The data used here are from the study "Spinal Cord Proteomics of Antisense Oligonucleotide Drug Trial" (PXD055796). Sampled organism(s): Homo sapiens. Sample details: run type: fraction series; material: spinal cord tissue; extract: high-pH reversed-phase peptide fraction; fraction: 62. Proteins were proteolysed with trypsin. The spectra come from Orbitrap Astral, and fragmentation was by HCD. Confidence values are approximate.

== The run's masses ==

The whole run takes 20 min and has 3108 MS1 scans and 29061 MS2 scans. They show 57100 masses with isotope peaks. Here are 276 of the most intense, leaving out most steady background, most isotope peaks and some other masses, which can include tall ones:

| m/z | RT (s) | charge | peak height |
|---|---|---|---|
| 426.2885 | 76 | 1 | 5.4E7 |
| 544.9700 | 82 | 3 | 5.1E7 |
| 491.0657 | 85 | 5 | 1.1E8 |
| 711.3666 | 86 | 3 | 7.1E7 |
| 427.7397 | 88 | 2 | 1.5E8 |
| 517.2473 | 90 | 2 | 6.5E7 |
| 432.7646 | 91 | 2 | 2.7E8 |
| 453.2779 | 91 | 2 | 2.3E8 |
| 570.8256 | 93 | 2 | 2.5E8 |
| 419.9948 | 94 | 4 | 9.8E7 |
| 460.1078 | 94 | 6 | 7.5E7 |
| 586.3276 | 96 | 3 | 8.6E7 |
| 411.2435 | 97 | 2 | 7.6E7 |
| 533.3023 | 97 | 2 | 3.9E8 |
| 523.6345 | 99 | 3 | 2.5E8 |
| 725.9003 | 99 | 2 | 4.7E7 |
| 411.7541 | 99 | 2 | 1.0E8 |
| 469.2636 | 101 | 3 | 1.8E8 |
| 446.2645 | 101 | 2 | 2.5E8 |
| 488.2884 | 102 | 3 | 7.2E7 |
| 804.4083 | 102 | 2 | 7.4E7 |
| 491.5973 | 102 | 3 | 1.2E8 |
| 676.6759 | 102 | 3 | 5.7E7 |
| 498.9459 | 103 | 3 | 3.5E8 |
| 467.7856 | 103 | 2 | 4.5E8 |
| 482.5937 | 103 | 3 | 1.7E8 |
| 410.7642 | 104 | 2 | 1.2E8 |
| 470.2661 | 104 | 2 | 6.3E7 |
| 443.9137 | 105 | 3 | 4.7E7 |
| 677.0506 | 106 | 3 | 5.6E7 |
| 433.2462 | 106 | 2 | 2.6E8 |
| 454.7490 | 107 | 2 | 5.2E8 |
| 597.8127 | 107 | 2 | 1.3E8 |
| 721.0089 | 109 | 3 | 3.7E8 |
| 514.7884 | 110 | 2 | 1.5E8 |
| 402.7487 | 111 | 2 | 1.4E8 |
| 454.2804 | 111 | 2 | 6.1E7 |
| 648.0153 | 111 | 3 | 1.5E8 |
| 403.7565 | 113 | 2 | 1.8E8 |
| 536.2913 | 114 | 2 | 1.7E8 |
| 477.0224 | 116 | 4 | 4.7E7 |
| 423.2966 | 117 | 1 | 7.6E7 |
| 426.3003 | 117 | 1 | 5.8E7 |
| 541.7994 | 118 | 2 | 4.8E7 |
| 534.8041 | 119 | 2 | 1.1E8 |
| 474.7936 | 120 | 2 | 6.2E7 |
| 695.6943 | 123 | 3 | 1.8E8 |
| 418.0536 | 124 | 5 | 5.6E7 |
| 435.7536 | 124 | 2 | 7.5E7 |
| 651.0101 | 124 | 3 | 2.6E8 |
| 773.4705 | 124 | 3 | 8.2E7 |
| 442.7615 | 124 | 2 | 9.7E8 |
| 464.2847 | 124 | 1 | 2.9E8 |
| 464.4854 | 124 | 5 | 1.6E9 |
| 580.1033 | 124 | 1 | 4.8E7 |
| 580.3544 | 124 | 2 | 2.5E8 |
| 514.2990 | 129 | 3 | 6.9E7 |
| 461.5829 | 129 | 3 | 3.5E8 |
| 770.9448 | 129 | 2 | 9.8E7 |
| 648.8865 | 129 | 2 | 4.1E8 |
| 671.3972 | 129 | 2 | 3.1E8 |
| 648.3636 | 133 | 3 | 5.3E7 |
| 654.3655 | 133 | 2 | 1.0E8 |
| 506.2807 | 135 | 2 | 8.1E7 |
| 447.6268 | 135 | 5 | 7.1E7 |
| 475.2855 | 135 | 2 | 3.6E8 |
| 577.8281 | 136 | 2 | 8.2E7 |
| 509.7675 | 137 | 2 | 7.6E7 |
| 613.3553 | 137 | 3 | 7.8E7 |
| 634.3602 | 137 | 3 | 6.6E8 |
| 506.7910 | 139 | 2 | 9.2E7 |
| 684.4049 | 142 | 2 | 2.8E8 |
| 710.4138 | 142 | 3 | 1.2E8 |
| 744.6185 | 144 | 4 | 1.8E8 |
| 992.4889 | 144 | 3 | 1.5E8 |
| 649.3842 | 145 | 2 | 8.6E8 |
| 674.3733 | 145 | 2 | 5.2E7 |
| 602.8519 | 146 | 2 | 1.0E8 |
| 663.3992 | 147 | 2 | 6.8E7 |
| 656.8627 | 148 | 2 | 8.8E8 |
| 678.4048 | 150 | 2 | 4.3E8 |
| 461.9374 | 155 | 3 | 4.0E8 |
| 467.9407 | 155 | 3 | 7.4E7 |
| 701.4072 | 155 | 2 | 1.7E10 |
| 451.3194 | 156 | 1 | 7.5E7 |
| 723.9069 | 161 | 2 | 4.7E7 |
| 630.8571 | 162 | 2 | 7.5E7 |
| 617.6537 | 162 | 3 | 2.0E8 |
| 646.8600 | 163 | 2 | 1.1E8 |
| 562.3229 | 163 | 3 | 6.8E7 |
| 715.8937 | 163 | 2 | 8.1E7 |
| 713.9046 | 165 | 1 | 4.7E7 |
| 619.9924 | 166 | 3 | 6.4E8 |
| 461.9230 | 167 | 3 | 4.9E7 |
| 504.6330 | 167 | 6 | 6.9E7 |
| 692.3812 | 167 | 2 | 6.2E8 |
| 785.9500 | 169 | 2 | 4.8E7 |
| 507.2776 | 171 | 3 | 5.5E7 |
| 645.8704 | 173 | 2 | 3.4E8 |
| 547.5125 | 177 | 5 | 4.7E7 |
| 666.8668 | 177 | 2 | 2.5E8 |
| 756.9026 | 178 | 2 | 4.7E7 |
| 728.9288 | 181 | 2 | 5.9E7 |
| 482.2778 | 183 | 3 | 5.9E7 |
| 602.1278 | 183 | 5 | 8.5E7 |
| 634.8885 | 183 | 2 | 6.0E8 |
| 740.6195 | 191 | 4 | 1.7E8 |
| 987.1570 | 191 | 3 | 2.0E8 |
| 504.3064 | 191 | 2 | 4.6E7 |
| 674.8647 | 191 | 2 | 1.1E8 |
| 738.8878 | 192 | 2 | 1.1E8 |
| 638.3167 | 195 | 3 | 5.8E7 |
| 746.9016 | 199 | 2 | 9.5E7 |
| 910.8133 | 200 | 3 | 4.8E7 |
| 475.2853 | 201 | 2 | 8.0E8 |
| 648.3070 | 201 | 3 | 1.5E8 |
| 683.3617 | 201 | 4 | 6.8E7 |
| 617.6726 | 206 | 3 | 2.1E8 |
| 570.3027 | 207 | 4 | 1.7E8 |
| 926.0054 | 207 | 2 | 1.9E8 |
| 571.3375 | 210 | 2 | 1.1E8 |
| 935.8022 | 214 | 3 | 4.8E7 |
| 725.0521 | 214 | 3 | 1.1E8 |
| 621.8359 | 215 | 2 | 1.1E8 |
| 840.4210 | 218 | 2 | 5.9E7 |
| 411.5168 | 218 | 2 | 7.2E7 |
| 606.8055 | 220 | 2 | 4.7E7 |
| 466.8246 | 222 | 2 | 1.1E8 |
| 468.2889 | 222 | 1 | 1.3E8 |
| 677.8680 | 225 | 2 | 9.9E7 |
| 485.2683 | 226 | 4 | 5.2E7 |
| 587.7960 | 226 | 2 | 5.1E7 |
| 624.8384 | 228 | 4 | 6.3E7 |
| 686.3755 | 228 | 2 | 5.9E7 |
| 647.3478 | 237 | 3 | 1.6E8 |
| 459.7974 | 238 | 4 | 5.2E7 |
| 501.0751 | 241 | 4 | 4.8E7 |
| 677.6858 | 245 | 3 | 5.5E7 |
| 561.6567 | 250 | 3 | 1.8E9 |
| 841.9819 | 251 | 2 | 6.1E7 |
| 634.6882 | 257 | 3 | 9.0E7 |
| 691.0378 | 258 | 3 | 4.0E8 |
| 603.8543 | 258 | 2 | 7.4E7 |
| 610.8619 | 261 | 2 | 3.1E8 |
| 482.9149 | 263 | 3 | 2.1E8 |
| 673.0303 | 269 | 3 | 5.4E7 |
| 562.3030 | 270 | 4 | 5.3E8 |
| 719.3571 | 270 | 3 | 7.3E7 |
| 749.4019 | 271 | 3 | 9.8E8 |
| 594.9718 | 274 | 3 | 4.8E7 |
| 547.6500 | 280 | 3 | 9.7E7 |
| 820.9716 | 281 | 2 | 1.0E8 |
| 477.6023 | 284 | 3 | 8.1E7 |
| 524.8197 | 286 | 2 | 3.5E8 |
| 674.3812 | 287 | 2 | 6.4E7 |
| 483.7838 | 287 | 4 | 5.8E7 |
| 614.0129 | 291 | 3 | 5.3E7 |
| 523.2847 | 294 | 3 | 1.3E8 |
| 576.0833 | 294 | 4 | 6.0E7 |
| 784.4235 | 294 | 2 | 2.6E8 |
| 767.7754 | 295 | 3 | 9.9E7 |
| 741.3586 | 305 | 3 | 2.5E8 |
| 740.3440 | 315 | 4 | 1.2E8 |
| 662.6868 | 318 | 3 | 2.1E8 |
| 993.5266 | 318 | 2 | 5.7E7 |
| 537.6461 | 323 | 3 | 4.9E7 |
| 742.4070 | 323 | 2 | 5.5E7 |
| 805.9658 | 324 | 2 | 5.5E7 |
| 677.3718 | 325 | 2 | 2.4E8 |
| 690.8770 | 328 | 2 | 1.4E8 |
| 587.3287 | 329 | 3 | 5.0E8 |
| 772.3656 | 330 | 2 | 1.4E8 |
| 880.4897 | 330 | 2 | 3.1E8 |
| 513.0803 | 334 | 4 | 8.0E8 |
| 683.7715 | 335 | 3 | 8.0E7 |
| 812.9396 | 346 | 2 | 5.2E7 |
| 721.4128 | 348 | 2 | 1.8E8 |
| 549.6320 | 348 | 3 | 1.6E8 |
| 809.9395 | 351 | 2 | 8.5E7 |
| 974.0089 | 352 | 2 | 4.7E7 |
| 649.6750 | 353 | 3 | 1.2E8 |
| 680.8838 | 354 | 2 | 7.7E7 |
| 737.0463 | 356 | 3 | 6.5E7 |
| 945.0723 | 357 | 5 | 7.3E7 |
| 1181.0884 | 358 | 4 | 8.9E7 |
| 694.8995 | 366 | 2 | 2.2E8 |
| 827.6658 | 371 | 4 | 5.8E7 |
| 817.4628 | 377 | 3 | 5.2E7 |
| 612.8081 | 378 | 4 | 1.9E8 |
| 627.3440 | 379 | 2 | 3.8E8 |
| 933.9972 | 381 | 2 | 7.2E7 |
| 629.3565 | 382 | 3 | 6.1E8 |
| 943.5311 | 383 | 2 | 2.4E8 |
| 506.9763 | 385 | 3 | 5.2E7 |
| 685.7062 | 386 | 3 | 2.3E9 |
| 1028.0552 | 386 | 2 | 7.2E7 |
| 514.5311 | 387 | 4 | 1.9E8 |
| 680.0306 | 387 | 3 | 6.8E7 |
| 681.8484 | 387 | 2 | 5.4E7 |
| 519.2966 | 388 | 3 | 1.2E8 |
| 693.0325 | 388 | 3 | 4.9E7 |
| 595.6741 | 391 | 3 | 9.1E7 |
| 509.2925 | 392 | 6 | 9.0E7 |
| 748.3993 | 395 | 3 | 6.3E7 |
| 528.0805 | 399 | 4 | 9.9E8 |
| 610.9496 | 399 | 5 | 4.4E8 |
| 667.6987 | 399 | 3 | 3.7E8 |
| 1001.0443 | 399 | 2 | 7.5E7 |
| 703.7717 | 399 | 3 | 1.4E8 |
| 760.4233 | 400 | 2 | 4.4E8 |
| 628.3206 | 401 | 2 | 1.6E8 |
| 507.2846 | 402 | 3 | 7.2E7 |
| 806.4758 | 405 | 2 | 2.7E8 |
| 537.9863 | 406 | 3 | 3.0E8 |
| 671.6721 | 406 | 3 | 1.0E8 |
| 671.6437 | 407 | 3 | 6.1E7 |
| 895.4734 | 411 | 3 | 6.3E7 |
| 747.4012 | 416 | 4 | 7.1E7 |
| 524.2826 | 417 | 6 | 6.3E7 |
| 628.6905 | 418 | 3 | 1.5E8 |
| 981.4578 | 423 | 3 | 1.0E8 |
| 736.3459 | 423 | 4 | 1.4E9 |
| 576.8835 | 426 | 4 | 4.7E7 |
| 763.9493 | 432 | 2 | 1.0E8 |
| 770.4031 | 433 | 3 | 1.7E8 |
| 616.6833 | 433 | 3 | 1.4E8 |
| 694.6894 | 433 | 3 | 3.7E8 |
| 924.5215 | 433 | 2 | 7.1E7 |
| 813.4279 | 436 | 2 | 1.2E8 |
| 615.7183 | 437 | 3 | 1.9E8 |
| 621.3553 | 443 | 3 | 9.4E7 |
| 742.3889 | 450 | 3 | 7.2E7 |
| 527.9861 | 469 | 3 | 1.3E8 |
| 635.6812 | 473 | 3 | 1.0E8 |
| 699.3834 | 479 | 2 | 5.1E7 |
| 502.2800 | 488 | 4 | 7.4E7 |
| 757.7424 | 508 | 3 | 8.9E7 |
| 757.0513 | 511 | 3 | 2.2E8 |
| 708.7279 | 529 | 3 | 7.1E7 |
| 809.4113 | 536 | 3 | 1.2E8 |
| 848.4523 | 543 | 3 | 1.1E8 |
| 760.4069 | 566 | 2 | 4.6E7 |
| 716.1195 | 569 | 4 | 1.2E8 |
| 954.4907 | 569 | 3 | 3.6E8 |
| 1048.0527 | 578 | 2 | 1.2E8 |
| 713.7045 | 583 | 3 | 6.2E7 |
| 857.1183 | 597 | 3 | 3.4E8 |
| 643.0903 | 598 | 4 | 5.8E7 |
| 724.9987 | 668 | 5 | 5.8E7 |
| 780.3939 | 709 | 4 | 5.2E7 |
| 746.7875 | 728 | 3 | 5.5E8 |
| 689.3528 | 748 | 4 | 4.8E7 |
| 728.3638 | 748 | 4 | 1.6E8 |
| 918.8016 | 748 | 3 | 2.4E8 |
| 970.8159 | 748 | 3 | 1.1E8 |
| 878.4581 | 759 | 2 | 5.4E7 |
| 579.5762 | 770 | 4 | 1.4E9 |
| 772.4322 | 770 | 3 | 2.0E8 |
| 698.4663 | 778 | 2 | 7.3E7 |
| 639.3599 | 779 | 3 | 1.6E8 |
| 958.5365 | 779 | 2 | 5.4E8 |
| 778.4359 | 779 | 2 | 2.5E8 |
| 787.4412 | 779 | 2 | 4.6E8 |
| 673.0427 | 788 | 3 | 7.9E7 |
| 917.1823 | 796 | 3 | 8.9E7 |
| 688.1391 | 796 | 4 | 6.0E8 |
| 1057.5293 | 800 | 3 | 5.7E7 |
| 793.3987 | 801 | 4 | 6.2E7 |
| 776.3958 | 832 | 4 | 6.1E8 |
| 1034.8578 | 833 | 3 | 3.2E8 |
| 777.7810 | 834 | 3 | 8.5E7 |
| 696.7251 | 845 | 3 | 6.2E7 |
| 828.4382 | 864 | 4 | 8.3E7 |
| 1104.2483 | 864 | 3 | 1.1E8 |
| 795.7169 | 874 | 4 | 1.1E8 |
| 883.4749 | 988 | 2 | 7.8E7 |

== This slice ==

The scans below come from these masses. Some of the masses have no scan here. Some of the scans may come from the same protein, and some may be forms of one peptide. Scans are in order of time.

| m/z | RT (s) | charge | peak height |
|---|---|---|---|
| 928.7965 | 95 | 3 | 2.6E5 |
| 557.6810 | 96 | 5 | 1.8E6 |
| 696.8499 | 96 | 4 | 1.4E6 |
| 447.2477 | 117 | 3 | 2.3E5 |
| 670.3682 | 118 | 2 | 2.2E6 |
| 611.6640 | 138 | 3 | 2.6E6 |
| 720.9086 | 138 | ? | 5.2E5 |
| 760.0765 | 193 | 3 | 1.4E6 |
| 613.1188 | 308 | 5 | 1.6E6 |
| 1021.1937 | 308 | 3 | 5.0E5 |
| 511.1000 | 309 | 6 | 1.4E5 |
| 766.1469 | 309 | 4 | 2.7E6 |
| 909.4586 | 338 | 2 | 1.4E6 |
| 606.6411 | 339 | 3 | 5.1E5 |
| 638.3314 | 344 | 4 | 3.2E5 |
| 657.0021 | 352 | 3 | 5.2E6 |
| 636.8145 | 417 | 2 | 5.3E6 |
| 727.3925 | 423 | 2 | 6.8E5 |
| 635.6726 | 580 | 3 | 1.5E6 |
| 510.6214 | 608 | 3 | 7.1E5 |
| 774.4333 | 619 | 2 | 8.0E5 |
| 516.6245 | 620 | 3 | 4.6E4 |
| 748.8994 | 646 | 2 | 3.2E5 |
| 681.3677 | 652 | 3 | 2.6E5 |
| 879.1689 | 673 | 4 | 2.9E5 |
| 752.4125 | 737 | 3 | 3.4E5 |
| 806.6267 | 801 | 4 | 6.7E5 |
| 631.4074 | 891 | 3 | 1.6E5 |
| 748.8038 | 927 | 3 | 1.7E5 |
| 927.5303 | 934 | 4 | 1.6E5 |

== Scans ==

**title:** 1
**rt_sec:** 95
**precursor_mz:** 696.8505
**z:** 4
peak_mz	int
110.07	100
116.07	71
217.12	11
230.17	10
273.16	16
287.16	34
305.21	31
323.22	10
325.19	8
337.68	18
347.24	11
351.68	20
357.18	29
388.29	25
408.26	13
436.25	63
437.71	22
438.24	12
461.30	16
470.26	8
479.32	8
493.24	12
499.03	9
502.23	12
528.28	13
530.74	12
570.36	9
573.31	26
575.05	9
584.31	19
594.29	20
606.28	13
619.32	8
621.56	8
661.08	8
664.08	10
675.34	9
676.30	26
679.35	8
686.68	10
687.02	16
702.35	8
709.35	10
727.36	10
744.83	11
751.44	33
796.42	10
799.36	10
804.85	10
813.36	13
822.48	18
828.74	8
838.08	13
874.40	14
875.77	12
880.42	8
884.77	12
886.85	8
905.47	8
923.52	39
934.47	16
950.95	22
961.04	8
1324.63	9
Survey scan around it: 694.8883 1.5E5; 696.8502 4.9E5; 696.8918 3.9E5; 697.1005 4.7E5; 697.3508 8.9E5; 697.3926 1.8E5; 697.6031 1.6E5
Candidate peptides: {"(tmtpro)-MHEGDEGPGHHHK(tmtpro)PGLGEGTP": "confident"}
Matched peaks:
110.07: imm H
116.07: y1
217.12: y2
287.16: b2^2
305.21: intact tag
325.19: internal PGLG
351.68: b3^2
357.18: internal GLGE
408.26: a1
436.25: b1
437.71: b5^2
502.23: b6^2
530.74: b7^2
570.36: internal HK(tmtpro)
573.31: b2
676.30: b10^2
686.68: b13^3
687.02: b13^3 13C
702.35: b3
709.35: y8-H2O
727.36: y8
744.83: b11^2
813.36: b12^2
874.40: b5

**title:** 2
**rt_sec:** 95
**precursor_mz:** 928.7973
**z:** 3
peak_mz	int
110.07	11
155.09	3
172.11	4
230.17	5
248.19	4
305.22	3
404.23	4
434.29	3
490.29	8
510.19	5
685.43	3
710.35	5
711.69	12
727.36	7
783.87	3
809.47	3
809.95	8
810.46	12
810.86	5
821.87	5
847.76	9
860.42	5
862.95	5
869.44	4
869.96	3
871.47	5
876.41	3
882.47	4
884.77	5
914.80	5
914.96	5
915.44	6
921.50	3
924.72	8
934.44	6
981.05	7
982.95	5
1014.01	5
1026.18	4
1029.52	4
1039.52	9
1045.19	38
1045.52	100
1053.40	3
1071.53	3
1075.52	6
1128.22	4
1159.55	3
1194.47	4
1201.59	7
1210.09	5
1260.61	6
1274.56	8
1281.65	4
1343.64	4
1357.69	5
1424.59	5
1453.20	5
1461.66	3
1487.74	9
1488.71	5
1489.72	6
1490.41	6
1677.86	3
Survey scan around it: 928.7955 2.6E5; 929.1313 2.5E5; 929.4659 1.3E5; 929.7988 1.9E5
Candidate peptides: {"(tmtpro)-MHEGDEGPGHHHK(tmtpro)PGLGEGTP": "possible"}
Matched peaks:
110.07: imm H
305.22: intact tag
727.36: y8
862.95: y14^2
882.47: y15-H2O^2
1029.52: b13^2

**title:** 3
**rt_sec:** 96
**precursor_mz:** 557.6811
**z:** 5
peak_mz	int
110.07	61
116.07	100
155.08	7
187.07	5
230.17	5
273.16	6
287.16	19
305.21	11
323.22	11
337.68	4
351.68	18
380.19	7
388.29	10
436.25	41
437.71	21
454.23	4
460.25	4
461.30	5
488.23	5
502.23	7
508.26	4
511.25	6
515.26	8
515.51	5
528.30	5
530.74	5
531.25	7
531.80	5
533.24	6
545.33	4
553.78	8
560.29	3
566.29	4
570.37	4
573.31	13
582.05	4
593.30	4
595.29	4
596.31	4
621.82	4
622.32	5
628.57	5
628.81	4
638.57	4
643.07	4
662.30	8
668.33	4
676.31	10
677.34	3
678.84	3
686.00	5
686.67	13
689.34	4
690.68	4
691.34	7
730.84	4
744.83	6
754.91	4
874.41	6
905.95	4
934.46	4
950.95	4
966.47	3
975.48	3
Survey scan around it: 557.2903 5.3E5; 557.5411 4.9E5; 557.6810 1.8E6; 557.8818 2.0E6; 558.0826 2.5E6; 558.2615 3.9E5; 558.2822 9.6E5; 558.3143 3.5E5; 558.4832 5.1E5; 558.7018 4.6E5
Same neutral mass as scan 1, at another charge and at about the same time. The peaks in common include scan 1's b5, b5^2, b6^2, b7^2, b10^2, b11^2, b13^3 and y1.
Candidate peptides: {"(tmtpro)-MHEGDEGPGHHHK(tmtpro)PGLGEGTP": "confident"}
Matched peaks:
110.07: imm H
116.07: y1
155.08: internal GP
187.07: internal EG
287.16: b2^2
305.21: intact tag
351.68: b3^2
380.19: b4^2
436.25: b1
437.71: b5^2
454.23: internal PGLGE
502.23: b6^2
511.25: internal PGLGEG
530.74: b7^2
570.37: internal HK(tmtpro)
573.31: b2
676.31: b10^2
686.67: b13^3
744.83: b11^2
874.41: b5

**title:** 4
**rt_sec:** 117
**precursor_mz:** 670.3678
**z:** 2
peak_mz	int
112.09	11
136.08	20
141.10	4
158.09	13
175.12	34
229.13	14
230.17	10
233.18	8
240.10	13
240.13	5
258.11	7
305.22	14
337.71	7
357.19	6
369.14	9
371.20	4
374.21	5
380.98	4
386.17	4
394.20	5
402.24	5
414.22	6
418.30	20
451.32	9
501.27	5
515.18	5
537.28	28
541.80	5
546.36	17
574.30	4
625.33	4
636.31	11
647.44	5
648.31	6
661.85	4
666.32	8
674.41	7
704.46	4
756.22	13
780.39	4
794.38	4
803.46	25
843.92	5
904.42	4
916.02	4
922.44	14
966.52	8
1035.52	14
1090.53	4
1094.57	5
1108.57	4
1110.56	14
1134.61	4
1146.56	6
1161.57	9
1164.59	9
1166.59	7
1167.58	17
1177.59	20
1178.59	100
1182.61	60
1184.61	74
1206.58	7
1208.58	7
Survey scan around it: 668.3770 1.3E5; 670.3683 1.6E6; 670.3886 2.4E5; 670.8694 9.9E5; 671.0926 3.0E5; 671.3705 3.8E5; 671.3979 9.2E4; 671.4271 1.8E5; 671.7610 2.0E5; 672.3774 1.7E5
Candidate peptides: {"(tmtpro)-LQQEYQAR": "confident"}
Matched peaks:
112.09: imm R-NH3
136.08: imm Y
158.09: y1-NH3
175.12: y1
229.13: y2-NH3
305.22: intact tag
357.19: y3-NH3
374.21: y3
386.17: internal QQE
418.30: b1
537.28: y4
546.36: b2
648.31: y5-H2O
661.85: parent-NH3^2
666.32: y5
674.41: b3
794.38: y6
803.46: b4
904.42: y7-H2O
922.44: y7
966.52: b5
1094.57: b6

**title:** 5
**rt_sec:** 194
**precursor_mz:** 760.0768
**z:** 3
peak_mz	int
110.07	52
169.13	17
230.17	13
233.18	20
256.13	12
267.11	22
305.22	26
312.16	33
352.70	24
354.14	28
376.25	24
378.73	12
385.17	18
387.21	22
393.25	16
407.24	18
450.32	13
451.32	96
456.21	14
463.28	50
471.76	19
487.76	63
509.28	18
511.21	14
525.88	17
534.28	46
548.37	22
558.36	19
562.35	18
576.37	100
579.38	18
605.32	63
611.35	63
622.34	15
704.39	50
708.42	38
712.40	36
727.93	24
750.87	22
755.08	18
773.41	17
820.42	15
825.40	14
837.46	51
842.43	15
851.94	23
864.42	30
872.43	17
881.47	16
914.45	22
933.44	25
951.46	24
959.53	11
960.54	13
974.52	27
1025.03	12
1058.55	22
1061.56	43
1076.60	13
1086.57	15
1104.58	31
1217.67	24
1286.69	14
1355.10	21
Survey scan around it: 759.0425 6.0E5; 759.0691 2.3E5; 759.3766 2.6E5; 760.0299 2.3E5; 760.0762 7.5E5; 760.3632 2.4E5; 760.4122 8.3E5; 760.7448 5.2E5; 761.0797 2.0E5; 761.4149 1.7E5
Candidate peptides: {"(tmtpro)-ASLPTGEGSISHEEQK(tmtpro)": "confident"}
Matched peaks:
110.07: imm H
256.13: internal PTG
267.11: internal HE
305.22: intact tag
354.14: internal SHE
376.25: b1
385.17: internal PTGE
451.32: y1
463.28: b2
487.76: y5^2
548.37: a3
558.36: b3-H2O
562.35: y2-NH3
576.37: b3
579.38: y2
708.42: y3
837.46: y4
851.94: y13^2
914.45: b15^2
960.54: b7
974.52: y5
1061.56: y6
1086.57: b9-H2O
1104.58: b9
1217.67: b10
1286.69: b11-H2O

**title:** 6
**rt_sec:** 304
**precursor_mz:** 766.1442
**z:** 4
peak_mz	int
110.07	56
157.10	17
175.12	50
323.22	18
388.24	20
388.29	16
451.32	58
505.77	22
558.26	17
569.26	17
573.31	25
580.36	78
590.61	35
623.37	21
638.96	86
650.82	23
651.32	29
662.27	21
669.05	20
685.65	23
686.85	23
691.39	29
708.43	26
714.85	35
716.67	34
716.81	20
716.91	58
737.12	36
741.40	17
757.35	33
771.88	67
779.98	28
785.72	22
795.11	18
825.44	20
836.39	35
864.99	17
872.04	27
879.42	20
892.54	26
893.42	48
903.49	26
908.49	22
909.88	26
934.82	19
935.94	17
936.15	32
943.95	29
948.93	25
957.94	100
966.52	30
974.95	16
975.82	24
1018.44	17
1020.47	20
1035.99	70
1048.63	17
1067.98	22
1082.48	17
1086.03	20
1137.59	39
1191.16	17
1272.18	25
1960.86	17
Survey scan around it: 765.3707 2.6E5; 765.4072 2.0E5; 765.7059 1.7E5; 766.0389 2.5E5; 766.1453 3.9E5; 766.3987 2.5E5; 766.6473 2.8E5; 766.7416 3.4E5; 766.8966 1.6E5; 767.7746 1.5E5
Candidate peptides: {"(tmtpro)-HIDC(cam)AHVYQNENEVGVAIQEK(tmtpro)": "confident"}
Matched peaks:
110.07: imm H
157.10: internal VG
451.32: y1
580.36: y2
638.96: b13^3
650.82: b8^2
651.32: b8^2 13C
691.39: y3-NH3
708.43: y3
714.85: b9^2
771.88: b10^2
836.39: b11^2
892.54: y5
893.42: b12^2
948.93: b13-H2O^2
957.94: b13^2
1035.99: b15^2
1048.63: y7
1137.59: b7

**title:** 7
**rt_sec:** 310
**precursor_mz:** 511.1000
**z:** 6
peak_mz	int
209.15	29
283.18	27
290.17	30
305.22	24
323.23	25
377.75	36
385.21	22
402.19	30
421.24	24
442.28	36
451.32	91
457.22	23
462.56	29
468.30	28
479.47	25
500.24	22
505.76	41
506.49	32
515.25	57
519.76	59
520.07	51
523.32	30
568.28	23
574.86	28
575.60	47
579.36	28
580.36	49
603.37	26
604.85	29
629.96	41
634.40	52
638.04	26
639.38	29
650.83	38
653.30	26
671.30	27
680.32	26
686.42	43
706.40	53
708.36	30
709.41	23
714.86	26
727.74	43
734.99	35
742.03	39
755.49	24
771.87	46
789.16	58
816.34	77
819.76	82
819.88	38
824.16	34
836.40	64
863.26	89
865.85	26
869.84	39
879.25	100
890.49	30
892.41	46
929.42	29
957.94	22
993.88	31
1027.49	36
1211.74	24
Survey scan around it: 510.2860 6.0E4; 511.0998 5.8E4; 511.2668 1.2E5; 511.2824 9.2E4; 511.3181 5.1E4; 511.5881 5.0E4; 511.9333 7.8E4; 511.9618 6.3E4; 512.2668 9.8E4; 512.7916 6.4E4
Same neutral mass as scan 6, at another charge and at about the same time. The peaks in common include that scan's b8^2, b9^2, b10^2, b11^2, b13^2, y1 and y2.
Candidate peptides: {"(tmtpro)-HIDC(cam)AHVYQNENEVGVAIQEK(tmtpro)": "probable"}
Matched peaks:
305.22: intact tag
442.28: b1
451.32: y1
519.76: b6^2
580.36: y2
650.83: b8^2
714.86: b9^2
771.87: b10^2
836.40: b11^2
957.94: b13^2
1027.49: b15-NH3^2

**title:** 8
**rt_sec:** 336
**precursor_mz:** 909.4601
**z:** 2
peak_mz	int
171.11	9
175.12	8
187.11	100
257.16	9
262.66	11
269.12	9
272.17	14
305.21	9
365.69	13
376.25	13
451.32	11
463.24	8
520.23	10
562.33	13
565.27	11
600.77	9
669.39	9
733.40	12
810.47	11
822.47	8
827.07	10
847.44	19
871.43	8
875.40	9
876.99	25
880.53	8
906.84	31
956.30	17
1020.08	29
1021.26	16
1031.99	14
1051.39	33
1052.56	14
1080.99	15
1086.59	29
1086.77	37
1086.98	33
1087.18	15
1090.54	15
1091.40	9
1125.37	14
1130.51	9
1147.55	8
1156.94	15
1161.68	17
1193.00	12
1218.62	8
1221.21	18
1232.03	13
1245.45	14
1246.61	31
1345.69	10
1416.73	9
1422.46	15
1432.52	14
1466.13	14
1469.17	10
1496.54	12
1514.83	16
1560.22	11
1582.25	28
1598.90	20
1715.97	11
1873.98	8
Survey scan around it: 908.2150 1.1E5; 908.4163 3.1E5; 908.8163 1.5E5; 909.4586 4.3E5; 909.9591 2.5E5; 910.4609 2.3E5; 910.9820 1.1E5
Candidate peptides: {"(tmtpro)-AWGNNQDGVVASQPA": "confident"}
Matched peaks:
187.11: y2
305.21: intact tag
376.25: b1
562.33: b2
733.40: b4
847.44: b5
1090.54: b7
1130.51: b8-NH3
1147.55: b8
1218.62: a9
1246.61: b9
1345.69: b10
1416.73: b11

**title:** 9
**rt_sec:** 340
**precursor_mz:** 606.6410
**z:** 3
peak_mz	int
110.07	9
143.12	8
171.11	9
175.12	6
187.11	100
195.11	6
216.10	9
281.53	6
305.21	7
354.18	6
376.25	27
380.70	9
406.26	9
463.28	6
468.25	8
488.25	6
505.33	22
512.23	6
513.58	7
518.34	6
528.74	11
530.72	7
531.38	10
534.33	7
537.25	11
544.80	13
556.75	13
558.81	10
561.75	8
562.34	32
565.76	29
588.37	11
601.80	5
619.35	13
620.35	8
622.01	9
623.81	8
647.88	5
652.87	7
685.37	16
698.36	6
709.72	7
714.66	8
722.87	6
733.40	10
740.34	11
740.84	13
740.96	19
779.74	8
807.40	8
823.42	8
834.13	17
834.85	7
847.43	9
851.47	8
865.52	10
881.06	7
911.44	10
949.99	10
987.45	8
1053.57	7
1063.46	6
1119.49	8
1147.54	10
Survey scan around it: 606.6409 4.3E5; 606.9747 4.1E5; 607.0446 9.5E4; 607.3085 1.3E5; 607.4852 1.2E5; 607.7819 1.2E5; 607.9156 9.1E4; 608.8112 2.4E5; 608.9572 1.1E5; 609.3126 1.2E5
Same neutral mass as scan 8, at another charge and at about the same time. Shared peaks include that scan's b1, b2, b4, b5, b8 and y2.
Candidate peptides: {"(tmtpro)-AWGNNQDGVVASQPA": "confident"}
Matched peaks:
187.11: y2
305.21: intact tag
376.25: b1
534.33: a2
562.34: b2
619.35: b3
733.40: b4
847.43: b5
1147.54: b8

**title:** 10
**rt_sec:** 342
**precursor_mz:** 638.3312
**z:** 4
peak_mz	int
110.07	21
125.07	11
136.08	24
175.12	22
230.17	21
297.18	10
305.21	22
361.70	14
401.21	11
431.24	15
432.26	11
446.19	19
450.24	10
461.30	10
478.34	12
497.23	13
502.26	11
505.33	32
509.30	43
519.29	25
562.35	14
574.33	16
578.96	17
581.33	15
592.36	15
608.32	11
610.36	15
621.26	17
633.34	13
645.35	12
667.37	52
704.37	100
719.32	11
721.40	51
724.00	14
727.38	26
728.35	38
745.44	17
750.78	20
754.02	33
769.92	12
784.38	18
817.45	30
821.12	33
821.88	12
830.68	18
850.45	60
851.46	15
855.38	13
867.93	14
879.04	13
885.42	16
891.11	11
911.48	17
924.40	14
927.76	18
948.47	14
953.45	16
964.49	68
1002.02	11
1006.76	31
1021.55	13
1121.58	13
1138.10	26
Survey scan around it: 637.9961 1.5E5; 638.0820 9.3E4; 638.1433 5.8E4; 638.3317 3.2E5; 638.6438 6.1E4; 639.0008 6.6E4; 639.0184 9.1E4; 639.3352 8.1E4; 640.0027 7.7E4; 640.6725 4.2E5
Candidate peptides: {"(tmtpro)-GFTGIDSDYEK(tmtpro)PETPER at M+1": "confident"}
Matched peaks:
136.08: imm Y
175.12: y1
305.21: intact tag
401.21: y3
502.26: y4
509.30: b2
610.36: b3
645.35: y8^2
667.37: b4
728.35: y6
885.42: y12^2
911.48: b11^2
964.49: b7-H2O

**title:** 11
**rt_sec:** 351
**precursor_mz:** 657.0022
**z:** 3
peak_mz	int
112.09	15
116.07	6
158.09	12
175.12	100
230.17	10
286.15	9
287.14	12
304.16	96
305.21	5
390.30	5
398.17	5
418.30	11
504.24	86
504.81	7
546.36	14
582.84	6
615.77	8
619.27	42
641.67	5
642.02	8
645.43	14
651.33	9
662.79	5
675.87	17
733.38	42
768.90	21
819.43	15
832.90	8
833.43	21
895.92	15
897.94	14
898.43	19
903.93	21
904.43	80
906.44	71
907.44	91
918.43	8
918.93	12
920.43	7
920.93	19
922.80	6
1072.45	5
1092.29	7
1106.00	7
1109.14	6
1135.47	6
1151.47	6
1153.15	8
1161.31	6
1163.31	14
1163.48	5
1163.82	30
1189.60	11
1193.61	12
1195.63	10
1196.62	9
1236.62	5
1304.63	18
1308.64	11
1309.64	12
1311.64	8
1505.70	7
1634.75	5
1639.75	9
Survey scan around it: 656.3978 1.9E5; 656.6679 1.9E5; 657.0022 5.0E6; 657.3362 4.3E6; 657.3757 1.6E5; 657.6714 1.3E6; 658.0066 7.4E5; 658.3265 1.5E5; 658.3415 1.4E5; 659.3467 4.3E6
Candidate peptides: {"(tmtpro)-IQVLQQQADDAEER, carrying a sodium ion in place of a proton (+21.982 Da) at an undetermined site": "probable"}
Matched peaks:
112.09: imm R-NH3
158.09: y1-NH3
175.12: y1
286.15: y2-H2O
287.14: y2-NH3
304.16: y2
305.21: intact tag
390.30: a1
418.30: b1
504.24: y4
546.36: b2
619.27: y5
645.43: b3
651.33: parent-NH3^3
662.79: y11^2

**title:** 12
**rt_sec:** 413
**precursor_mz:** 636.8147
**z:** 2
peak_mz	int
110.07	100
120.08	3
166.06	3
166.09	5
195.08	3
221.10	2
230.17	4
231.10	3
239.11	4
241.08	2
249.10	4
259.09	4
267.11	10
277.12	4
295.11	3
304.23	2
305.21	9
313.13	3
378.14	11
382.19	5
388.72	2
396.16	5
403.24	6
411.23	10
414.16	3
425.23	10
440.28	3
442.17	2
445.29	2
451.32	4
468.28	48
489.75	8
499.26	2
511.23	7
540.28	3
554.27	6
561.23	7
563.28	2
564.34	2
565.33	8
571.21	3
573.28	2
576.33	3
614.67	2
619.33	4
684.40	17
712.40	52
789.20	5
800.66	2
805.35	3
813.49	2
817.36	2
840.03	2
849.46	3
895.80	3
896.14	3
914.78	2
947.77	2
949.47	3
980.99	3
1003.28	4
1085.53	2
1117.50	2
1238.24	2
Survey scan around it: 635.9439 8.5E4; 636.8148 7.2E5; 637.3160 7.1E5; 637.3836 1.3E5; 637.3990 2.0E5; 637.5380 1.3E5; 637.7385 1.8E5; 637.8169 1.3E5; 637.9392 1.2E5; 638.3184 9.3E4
Candidate peptides: {"(tmtpro)-YPFHEEF": "probable"}
Matched peaks:
110.07: imm H
120.08: imm F
166.09: y1
231.10: internal EE-CO
239.11: internal HE-CO
241.08: internal EE-H2O
249.10: internal HE-H2O
259.09: internal EE
267.11: internal HE
277.12: y2-H2O
305.21: intact tag
382.19: internal PFH
425.23: b4^2
440.28: a1
468.28: b1
489.75: b5^2
511.23: internal PFHE
554.27: b6^2
561.23: y4
565.33: b2
684.40: a3
712.40: b3
805.35: y6
849.46: b4

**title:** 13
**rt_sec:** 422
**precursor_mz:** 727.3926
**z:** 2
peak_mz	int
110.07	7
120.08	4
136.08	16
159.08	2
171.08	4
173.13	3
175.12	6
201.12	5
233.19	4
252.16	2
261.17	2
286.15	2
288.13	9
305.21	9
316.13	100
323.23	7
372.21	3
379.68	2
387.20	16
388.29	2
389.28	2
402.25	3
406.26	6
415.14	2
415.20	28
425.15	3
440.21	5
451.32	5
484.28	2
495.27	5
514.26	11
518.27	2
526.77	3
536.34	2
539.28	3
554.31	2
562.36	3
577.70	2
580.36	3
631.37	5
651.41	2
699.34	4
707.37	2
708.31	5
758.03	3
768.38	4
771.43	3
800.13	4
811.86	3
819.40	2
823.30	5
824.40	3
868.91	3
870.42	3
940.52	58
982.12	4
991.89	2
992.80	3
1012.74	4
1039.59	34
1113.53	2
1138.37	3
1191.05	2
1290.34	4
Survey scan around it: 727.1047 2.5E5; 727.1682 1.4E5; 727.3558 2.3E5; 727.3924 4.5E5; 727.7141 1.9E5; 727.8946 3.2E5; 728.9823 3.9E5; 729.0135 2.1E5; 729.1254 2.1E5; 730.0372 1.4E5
Candidate peptides: no peptide assigned

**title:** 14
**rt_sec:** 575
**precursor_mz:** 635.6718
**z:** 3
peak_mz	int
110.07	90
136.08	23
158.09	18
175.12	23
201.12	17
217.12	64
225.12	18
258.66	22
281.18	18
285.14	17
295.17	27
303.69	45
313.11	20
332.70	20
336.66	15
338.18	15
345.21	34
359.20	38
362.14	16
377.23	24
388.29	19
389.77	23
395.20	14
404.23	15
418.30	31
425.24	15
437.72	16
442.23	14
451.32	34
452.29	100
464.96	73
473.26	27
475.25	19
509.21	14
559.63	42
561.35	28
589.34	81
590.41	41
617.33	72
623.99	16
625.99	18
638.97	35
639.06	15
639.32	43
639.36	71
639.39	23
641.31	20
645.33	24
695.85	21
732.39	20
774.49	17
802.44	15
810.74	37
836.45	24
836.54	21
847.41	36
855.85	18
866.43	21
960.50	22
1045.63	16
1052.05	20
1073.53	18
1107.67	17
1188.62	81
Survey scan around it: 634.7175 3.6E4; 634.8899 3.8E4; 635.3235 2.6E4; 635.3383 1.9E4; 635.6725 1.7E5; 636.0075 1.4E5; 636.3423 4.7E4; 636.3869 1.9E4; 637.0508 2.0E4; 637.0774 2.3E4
Candidate peptides: {"(tmtpro)-FHQLDIDDLQ(deam)SIR": "probable"}
Matched peaks:
110.07: imm H
158.09: y1-NH3
175.12: y1
295.17: b2^2
359.20: b3^2
452.29: b1
473.26: b5^2
561.35: a2
589.34: b2
732.39: y6
847.41: y7
960.50: y8
1188.62: y10

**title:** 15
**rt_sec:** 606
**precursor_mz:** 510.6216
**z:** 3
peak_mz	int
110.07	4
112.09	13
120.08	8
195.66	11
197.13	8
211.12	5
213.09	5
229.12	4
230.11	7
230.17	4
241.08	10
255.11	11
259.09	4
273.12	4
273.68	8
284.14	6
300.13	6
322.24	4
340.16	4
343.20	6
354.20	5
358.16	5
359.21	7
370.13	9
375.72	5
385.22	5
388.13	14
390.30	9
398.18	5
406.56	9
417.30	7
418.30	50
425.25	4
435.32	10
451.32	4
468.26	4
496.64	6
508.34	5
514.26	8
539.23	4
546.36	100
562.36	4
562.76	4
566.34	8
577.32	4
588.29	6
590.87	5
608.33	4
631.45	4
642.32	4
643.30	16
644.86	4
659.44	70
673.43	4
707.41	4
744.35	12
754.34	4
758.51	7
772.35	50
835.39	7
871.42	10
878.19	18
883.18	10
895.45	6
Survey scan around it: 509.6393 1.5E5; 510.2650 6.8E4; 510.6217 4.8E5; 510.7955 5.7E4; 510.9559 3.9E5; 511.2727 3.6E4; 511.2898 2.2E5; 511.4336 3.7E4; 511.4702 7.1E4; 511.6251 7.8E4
Candidate peptides: {"(tmtpro)-IQLVEEELD(-h2o)R": "likely"}
Matched peaks:
112.09: imm R-NH3
229.12: internal VE
241.08: internal EE-H2O
255.11: y2-NH3
259.09: internal EE
358.16: internal VEE
370.13: internal EEE-H2O
385.22: y3
388.13: internal EEE
390.30: a1
418.30: b1
514.26: y4
546.36: b2
631.45: a3
643.30: y5
659.44: b3
754.34: y6-H2O
758.51: b4
772.35: y6
871.42: y7

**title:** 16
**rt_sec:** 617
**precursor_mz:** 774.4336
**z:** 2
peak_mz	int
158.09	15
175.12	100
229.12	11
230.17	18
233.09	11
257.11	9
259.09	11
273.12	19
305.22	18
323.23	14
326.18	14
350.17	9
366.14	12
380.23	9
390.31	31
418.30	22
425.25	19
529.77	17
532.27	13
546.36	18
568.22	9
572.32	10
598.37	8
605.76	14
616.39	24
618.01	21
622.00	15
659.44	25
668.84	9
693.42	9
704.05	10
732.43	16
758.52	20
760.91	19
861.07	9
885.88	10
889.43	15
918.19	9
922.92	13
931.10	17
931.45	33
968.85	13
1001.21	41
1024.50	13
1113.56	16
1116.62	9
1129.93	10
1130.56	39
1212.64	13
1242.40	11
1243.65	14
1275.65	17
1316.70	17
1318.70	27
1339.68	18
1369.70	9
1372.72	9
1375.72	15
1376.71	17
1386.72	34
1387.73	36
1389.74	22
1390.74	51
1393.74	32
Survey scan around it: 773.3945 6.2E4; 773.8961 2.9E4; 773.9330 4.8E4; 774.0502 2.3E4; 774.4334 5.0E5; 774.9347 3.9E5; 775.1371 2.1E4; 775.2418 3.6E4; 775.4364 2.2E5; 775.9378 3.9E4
Candidate peptides: {"(tmtpro)-IQLVEEELDR": "confident"}
Matched peaks:
158.09: y1-NH3
175.12: y1
273.12: y2-NH3
305.22: intact tag
390.31: a1
418.30: b1
532.27: y4
546.36: b2
659.44: b3
758.52: b4
889.43: y7
1113.56: y9-NH3
1130.56: y9

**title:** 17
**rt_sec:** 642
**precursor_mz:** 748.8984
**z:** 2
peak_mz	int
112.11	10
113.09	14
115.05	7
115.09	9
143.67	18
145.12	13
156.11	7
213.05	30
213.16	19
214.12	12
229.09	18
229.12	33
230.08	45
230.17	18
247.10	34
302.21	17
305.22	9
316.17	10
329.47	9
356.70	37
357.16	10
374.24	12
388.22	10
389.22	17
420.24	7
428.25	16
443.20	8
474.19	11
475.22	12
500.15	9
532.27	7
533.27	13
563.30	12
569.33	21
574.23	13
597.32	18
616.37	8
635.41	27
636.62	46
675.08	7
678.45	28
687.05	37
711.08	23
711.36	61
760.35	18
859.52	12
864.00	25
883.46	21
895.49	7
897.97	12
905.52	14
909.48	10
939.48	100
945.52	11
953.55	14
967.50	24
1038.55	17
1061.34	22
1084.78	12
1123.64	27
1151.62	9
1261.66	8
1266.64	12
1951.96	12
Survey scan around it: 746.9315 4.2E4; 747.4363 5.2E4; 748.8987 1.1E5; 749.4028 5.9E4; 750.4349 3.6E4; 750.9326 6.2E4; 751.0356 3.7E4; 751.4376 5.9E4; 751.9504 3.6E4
Candidate peptides: {"(tmtpro)-EYGGLDVLVNN": "confident"}
Matched peaks:
115.05: y1-H2O
229.09: y2-H2O
230.08: y2-NH3
247.10: y2
569.33: a2
597.32: b2
711.36: b4
883.46: y9-NH3
939.48: b6
1038.55: b7
1151.62: b8

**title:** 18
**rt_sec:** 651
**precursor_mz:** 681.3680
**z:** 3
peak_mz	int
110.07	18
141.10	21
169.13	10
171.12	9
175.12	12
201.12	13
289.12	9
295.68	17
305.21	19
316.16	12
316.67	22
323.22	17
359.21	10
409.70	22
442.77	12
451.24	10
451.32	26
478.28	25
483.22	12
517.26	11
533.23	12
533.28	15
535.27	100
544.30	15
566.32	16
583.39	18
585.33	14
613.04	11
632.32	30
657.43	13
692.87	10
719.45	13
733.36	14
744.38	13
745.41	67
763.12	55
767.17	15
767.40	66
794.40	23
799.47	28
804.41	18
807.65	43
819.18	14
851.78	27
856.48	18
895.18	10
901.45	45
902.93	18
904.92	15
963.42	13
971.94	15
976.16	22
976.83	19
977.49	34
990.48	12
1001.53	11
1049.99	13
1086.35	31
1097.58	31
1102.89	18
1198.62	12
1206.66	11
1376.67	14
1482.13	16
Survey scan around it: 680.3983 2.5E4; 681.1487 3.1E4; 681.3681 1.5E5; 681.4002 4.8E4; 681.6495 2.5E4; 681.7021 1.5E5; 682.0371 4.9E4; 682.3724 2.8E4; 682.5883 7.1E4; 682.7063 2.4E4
Candidate peptides: {"(tmtpro)-DDPLVTPVPAAENPFR": "confident"}
Matched peaks:
175.12: y1
305.21: intact tag
483.22: internal PAAEN
517.26: b2-H2O
533.28: y4
535.27: b2
632.32: b3
733.36: y6
745.41: b4
804.41: y7
901.45: y8
1097.58: y10
1198.62: y11

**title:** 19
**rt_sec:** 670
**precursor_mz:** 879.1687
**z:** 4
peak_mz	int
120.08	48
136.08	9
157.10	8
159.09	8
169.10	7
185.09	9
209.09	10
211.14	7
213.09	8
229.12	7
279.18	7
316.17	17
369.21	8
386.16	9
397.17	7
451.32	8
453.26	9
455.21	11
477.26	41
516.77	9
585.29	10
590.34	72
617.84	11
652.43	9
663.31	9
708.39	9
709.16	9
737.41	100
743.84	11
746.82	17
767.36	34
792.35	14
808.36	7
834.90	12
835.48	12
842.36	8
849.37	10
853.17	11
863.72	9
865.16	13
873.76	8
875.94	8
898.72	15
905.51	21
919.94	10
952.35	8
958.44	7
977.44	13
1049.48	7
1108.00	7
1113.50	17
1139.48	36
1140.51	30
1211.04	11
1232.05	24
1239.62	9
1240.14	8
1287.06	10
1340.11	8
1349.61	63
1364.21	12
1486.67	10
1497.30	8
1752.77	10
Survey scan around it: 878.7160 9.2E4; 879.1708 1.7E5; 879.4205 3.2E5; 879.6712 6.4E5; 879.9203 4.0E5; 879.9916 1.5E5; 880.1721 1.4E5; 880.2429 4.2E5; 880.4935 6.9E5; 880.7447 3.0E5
Candidate peptides: {"(tmtpro)-GDIFVSEPSPDLEAHEHPLPC(cam)DQMFWR": "probable"}
Matched peaks:
120.08: imm F
157.10: internal PS-CO
159.09: imm W
185.09: internal PS
211.14: internal PL
213.09: internal PD
229.12: internal DI
397.17: internal PSPD
455.21: internal PDLE
477.26: b2
590.34: b3
663.31: internal PDLEAH
737.41: b4
743.84: y11^2
767.36: y5
808.36: y12^2
905.51: b6-H2O
1139.48: y8
1287.06: y21-H2O^2
1349.61: y10
1486.67: y11
1752.77: y13

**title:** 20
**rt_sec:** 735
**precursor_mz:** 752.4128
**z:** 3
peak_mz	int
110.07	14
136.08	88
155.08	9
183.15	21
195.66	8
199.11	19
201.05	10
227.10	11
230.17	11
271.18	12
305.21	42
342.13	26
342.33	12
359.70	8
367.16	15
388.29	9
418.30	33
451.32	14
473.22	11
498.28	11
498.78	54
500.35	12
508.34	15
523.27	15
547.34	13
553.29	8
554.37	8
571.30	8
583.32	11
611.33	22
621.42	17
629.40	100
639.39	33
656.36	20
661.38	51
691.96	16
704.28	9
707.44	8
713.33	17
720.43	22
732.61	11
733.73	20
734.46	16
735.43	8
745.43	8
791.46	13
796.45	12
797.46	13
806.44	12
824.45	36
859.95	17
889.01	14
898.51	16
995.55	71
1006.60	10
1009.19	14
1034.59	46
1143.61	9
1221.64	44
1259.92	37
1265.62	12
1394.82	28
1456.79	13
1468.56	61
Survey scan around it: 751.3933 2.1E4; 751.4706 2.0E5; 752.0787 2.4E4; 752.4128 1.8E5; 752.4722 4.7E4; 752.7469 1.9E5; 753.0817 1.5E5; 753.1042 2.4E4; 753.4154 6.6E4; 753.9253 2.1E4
Candidate peptides: {"(tmtpro)-LENYPIPEPGPN(deam)EVLLR": "confident"}
Matched peaks:
136.08: imm Y
155.08: internal PG
199.11: internal PE-CO
227.10: internal PE
271.18: y2-NH3
305.21: intact tag
342.13: internal PN(deam)E
367.16: internal PGPN(deam)
418.30: b1
498.28: y9^2
500.35: y4
547.34: b2
611.33: y11^2
629.40: y5
661.38: b3
796.45: a4
806.44: b4-H2O
824.45: b4
898.51: y8
995.55: y9
1034.59: b6
1221.64: y11

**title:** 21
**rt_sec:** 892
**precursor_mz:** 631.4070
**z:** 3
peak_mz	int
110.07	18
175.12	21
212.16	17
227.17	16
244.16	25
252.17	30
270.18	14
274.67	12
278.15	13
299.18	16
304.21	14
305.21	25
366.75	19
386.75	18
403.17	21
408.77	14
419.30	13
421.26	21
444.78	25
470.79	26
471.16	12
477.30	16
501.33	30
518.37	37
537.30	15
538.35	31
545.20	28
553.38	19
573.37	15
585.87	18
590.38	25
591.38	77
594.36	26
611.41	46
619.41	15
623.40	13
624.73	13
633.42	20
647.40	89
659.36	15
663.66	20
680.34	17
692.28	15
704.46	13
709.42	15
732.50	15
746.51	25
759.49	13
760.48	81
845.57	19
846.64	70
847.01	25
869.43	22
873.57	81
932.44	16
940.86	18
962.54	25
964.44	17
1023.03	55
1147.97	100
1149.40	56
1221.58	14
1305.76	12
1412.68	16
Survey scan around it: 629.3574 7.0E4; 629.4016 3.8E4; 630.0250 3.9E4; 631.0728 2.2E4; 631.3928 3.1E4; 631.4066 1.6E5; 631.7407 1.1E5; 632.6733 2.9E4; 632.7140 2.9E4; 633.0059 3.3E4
Candidate peptides: no confident match

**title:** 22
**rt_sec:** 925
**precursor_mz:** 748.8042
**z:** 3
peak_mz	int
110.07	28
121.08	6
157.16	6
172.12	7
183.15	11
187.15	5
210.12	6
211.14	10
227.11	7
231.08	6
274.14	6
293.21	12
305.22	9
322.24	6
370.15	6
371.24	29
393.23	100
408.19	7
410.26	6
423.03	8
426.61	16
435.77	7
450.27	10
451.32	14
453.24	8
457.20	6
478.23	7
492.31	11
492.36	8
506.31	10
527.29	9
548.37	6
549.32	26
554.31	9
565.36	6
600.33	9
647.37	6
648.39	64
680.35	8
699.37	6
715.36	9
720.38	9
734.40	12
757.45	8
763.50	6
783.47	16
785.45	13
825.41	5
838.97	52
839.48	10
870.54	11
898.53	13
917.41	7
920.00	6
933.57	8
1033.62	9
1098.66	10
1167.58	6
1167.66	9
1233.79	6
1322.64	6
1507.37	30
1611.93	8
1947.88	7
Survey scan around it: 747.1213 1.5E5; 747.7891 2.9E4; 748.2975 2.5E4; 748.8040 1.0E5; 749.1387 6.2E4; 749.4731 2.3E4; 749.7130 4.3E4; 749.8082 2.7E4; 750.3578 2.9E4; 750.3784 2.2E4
Candidate peptides: {"(tmtpro)-TIEHLLPLFLAQLK(tmtpro)": "likely"}
Matched peaks:
110.07: imm H
393.23: b4^2
451.32: y1
506.31: b6^2
648.39: b3
757.45: a4
763.50: y4
785.45: b4
898.53: b5
1233.79: y8

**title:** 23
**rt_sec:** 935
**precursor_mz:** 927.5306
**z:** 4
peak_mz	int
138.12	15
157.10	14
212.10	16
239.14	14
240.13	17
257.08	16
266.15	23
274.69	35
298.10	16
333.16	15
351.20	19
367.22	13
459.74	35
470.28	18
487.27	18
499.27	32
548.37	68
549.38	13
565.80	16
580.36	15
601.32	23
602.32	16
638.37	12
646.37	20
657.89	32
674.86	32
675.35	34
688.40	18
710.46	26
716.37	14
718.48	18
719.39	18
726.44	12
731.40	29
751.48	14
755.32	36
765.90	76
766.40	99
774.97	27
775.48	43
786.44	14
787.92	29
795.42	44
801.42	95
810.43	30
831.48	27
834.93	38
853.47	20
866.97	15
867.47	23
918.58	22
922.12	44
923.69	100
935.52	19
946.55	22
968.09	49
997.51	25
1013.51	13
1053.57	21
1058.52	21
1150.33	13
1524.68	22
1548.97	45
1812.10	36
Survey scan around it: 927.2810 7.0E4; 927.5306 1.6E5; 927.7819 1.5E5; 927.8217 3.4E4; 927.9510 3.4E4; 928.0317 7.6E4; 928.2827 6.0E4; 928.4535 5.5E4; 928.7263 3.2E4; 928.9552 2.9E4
Candidate peptides: {"(tmtpro)-FGHSQTPAAFLSALLPSQPPPAAVNALGLPK(tmtpro) at M+1": "probable"}
Matched peaks:
240.13: internal PAA
266.15: internal PPA
274.69: y2^2
548.37: y2
565.80: b8^2
601.32: b9^2
646.37: b3
674.86: b10^2
718.48: y4
726.44: y12^2
731.40: b11^2
765.90: b12-H2O^2
766.40: b12-NH3^2
774.97: y13^2
775.48: y13^2 13C
801.42: b13-H2O^2
810.43: b13^2
866.97: b14^2
867.47: b14^2 13C
1548.97: y13

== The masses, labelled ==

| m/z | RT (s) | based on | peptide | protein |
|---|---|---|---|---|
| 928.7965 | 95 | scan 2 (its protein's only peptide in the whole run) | (tmtpro)-MHEGDEGPGHHHK(tmtpro)PGLGEGTP (uncertain) | S100A9, if the peptide is right (rests on one peptide) |
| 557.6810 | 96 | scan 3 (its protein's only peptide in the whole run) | (tmtpro)-MHEGDEGPGHHHK(tmtpro)PGLGEGTP | S100A9 (rests on one peptide) |
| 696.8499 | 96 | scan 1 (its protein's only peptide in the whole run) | (tmtpro)-MHEGDEGPGHHHK(tmtpro)PGLGEGTP | S100A9 (rests on one peptide) |
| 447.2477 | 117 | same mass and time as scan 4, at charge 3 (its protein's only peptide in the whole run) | (tmtpro)-LQQEYQAR | MIF4GD (rests on one peptide) |
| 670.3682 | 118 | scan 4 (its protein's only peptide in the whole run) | (tmtpro)-LQQEYQAR | MIF4GD (rests on one peptide) |
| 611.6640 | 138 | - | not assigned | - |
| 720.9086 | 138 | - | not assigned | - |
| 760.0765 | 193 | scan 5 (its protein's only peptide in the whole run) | (tmtpro)-ASLPTGEGSISHEEQK(tmtpro) | CHCHD6 (rests on one peptide) |
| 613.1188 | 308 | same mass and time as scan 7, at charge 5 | (tmtpro)-HIDC(cam)AHVYQNENEVGVAIQEK(tmtpro) | AKR1B1 |
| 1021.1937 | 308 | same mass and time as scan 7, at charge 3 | (tmtpro)-HIDC(cam)AHVYQNENEVGVAIQEK(tmtpro) | AKR1B1 |
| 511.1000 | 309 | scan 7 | (tmtpro)-HIDC(cam)AHVYQNENEVGVAIQEK(tmtpro) | AKR1B1 |
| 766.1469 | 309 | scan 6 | (tmtpro)-HIDC(cam)AHVYQNENEVGVAIQEK(tmtpro) | AKR1B1 |
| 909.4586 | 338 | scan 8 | (tmtpro)-AWGNNQDGVVASQPA | SNAP25 |
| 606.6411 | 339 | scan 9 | (tmtpro)-AWGNNQDGVVASQPA | SNAP25 |
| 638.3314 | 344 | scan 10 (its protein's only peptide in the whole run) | (tmtpro)-GFTGIDSDYEK(tmtpro)PETPER at M+1 | PAPSS2 (rests on one peptide) |
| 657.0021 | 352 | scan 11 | (tmtpro)-IQVLQQQADDAEER and a sodium ion in place of a proton (+21.982 Da), position not fixed by the fragments | a variant or close relative of TPM4 |
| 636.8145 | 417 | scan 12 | (tmtpro)-YPFHEEF | AKR1B1 |
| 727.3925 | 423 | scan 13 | not assigned | - |
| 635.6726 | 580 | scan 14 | (tmtpro)-FHQLDIDDLQ(deam)SIR | CBR1 (or a close relative) |
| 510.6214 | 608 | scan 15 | (tmtpro)-IQLVEEELD(-h2o)R (uncertain) | TPM4 (or a close relative), if the peptide is right |
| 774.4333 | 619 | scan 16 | (tmtpro)-IQLVEEELDR | TPM4 (or a close relative) |
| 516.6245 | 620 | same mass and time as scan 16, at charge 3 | (tmtpro)-IQLVEEELDR | TPM4 (or a close relative) |
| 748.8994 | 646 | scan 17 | (tmtpro)-EYGGLDVLVNN | CBR1 |
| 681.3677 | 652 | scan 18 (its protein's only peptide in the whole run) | (tmtpro)-DDPLVTPVPAAENPFR | GNG8 (rests on one peptide) |
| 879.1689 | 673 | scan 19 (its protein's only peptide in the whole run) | (tmtpro)-GDIFVSEPSPDLEAHEHPLPC(cam)DQMFWR | TECPR1 (rests on one peptide) |
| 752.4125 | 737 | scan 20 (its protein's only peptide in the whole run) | (tmtpro)-LENYPIPEPGPN(deam)EVLLR | SORD (rests on one peptide) |
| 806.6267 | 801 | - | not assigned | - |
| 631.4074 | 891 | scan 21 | not assigned | - |
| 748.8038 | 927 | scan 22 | (tmtpro)-TIEHLLPLFLAQLK(tmtpro) (uncertain) | PPP2R1A (or a close relative), if the peptide is right |
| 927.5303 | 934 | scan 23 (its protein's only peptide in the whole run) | (tmtpro)-FGHSQTPAAFLSALLPSQPPPAAVNALGLPK(tmtpro) at M+1 | PALLD (rests on one peptide) |

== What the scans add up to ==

- Scans 6, 7 and 12: 2 peptides of Aldo-keto reductase family 1 member B1 (AKR1B1, P15121). These scans cover residues 42-62 and 310-316 of its 316 residues.
- Scans 11 and 16: 2 peptides of Tropomyosin alpha-4 chain (TPM4, P67936) or of its close relatives. Scan 15 may belong here too.
- Scans 14 and 17: 2 peptides of Carbonyl reductase [NADPH] 1 (CBR1, P16152). These scans cover residues 59-71 and 80-90 of its 277 residues. 1 of the peptides could also come from a close relative.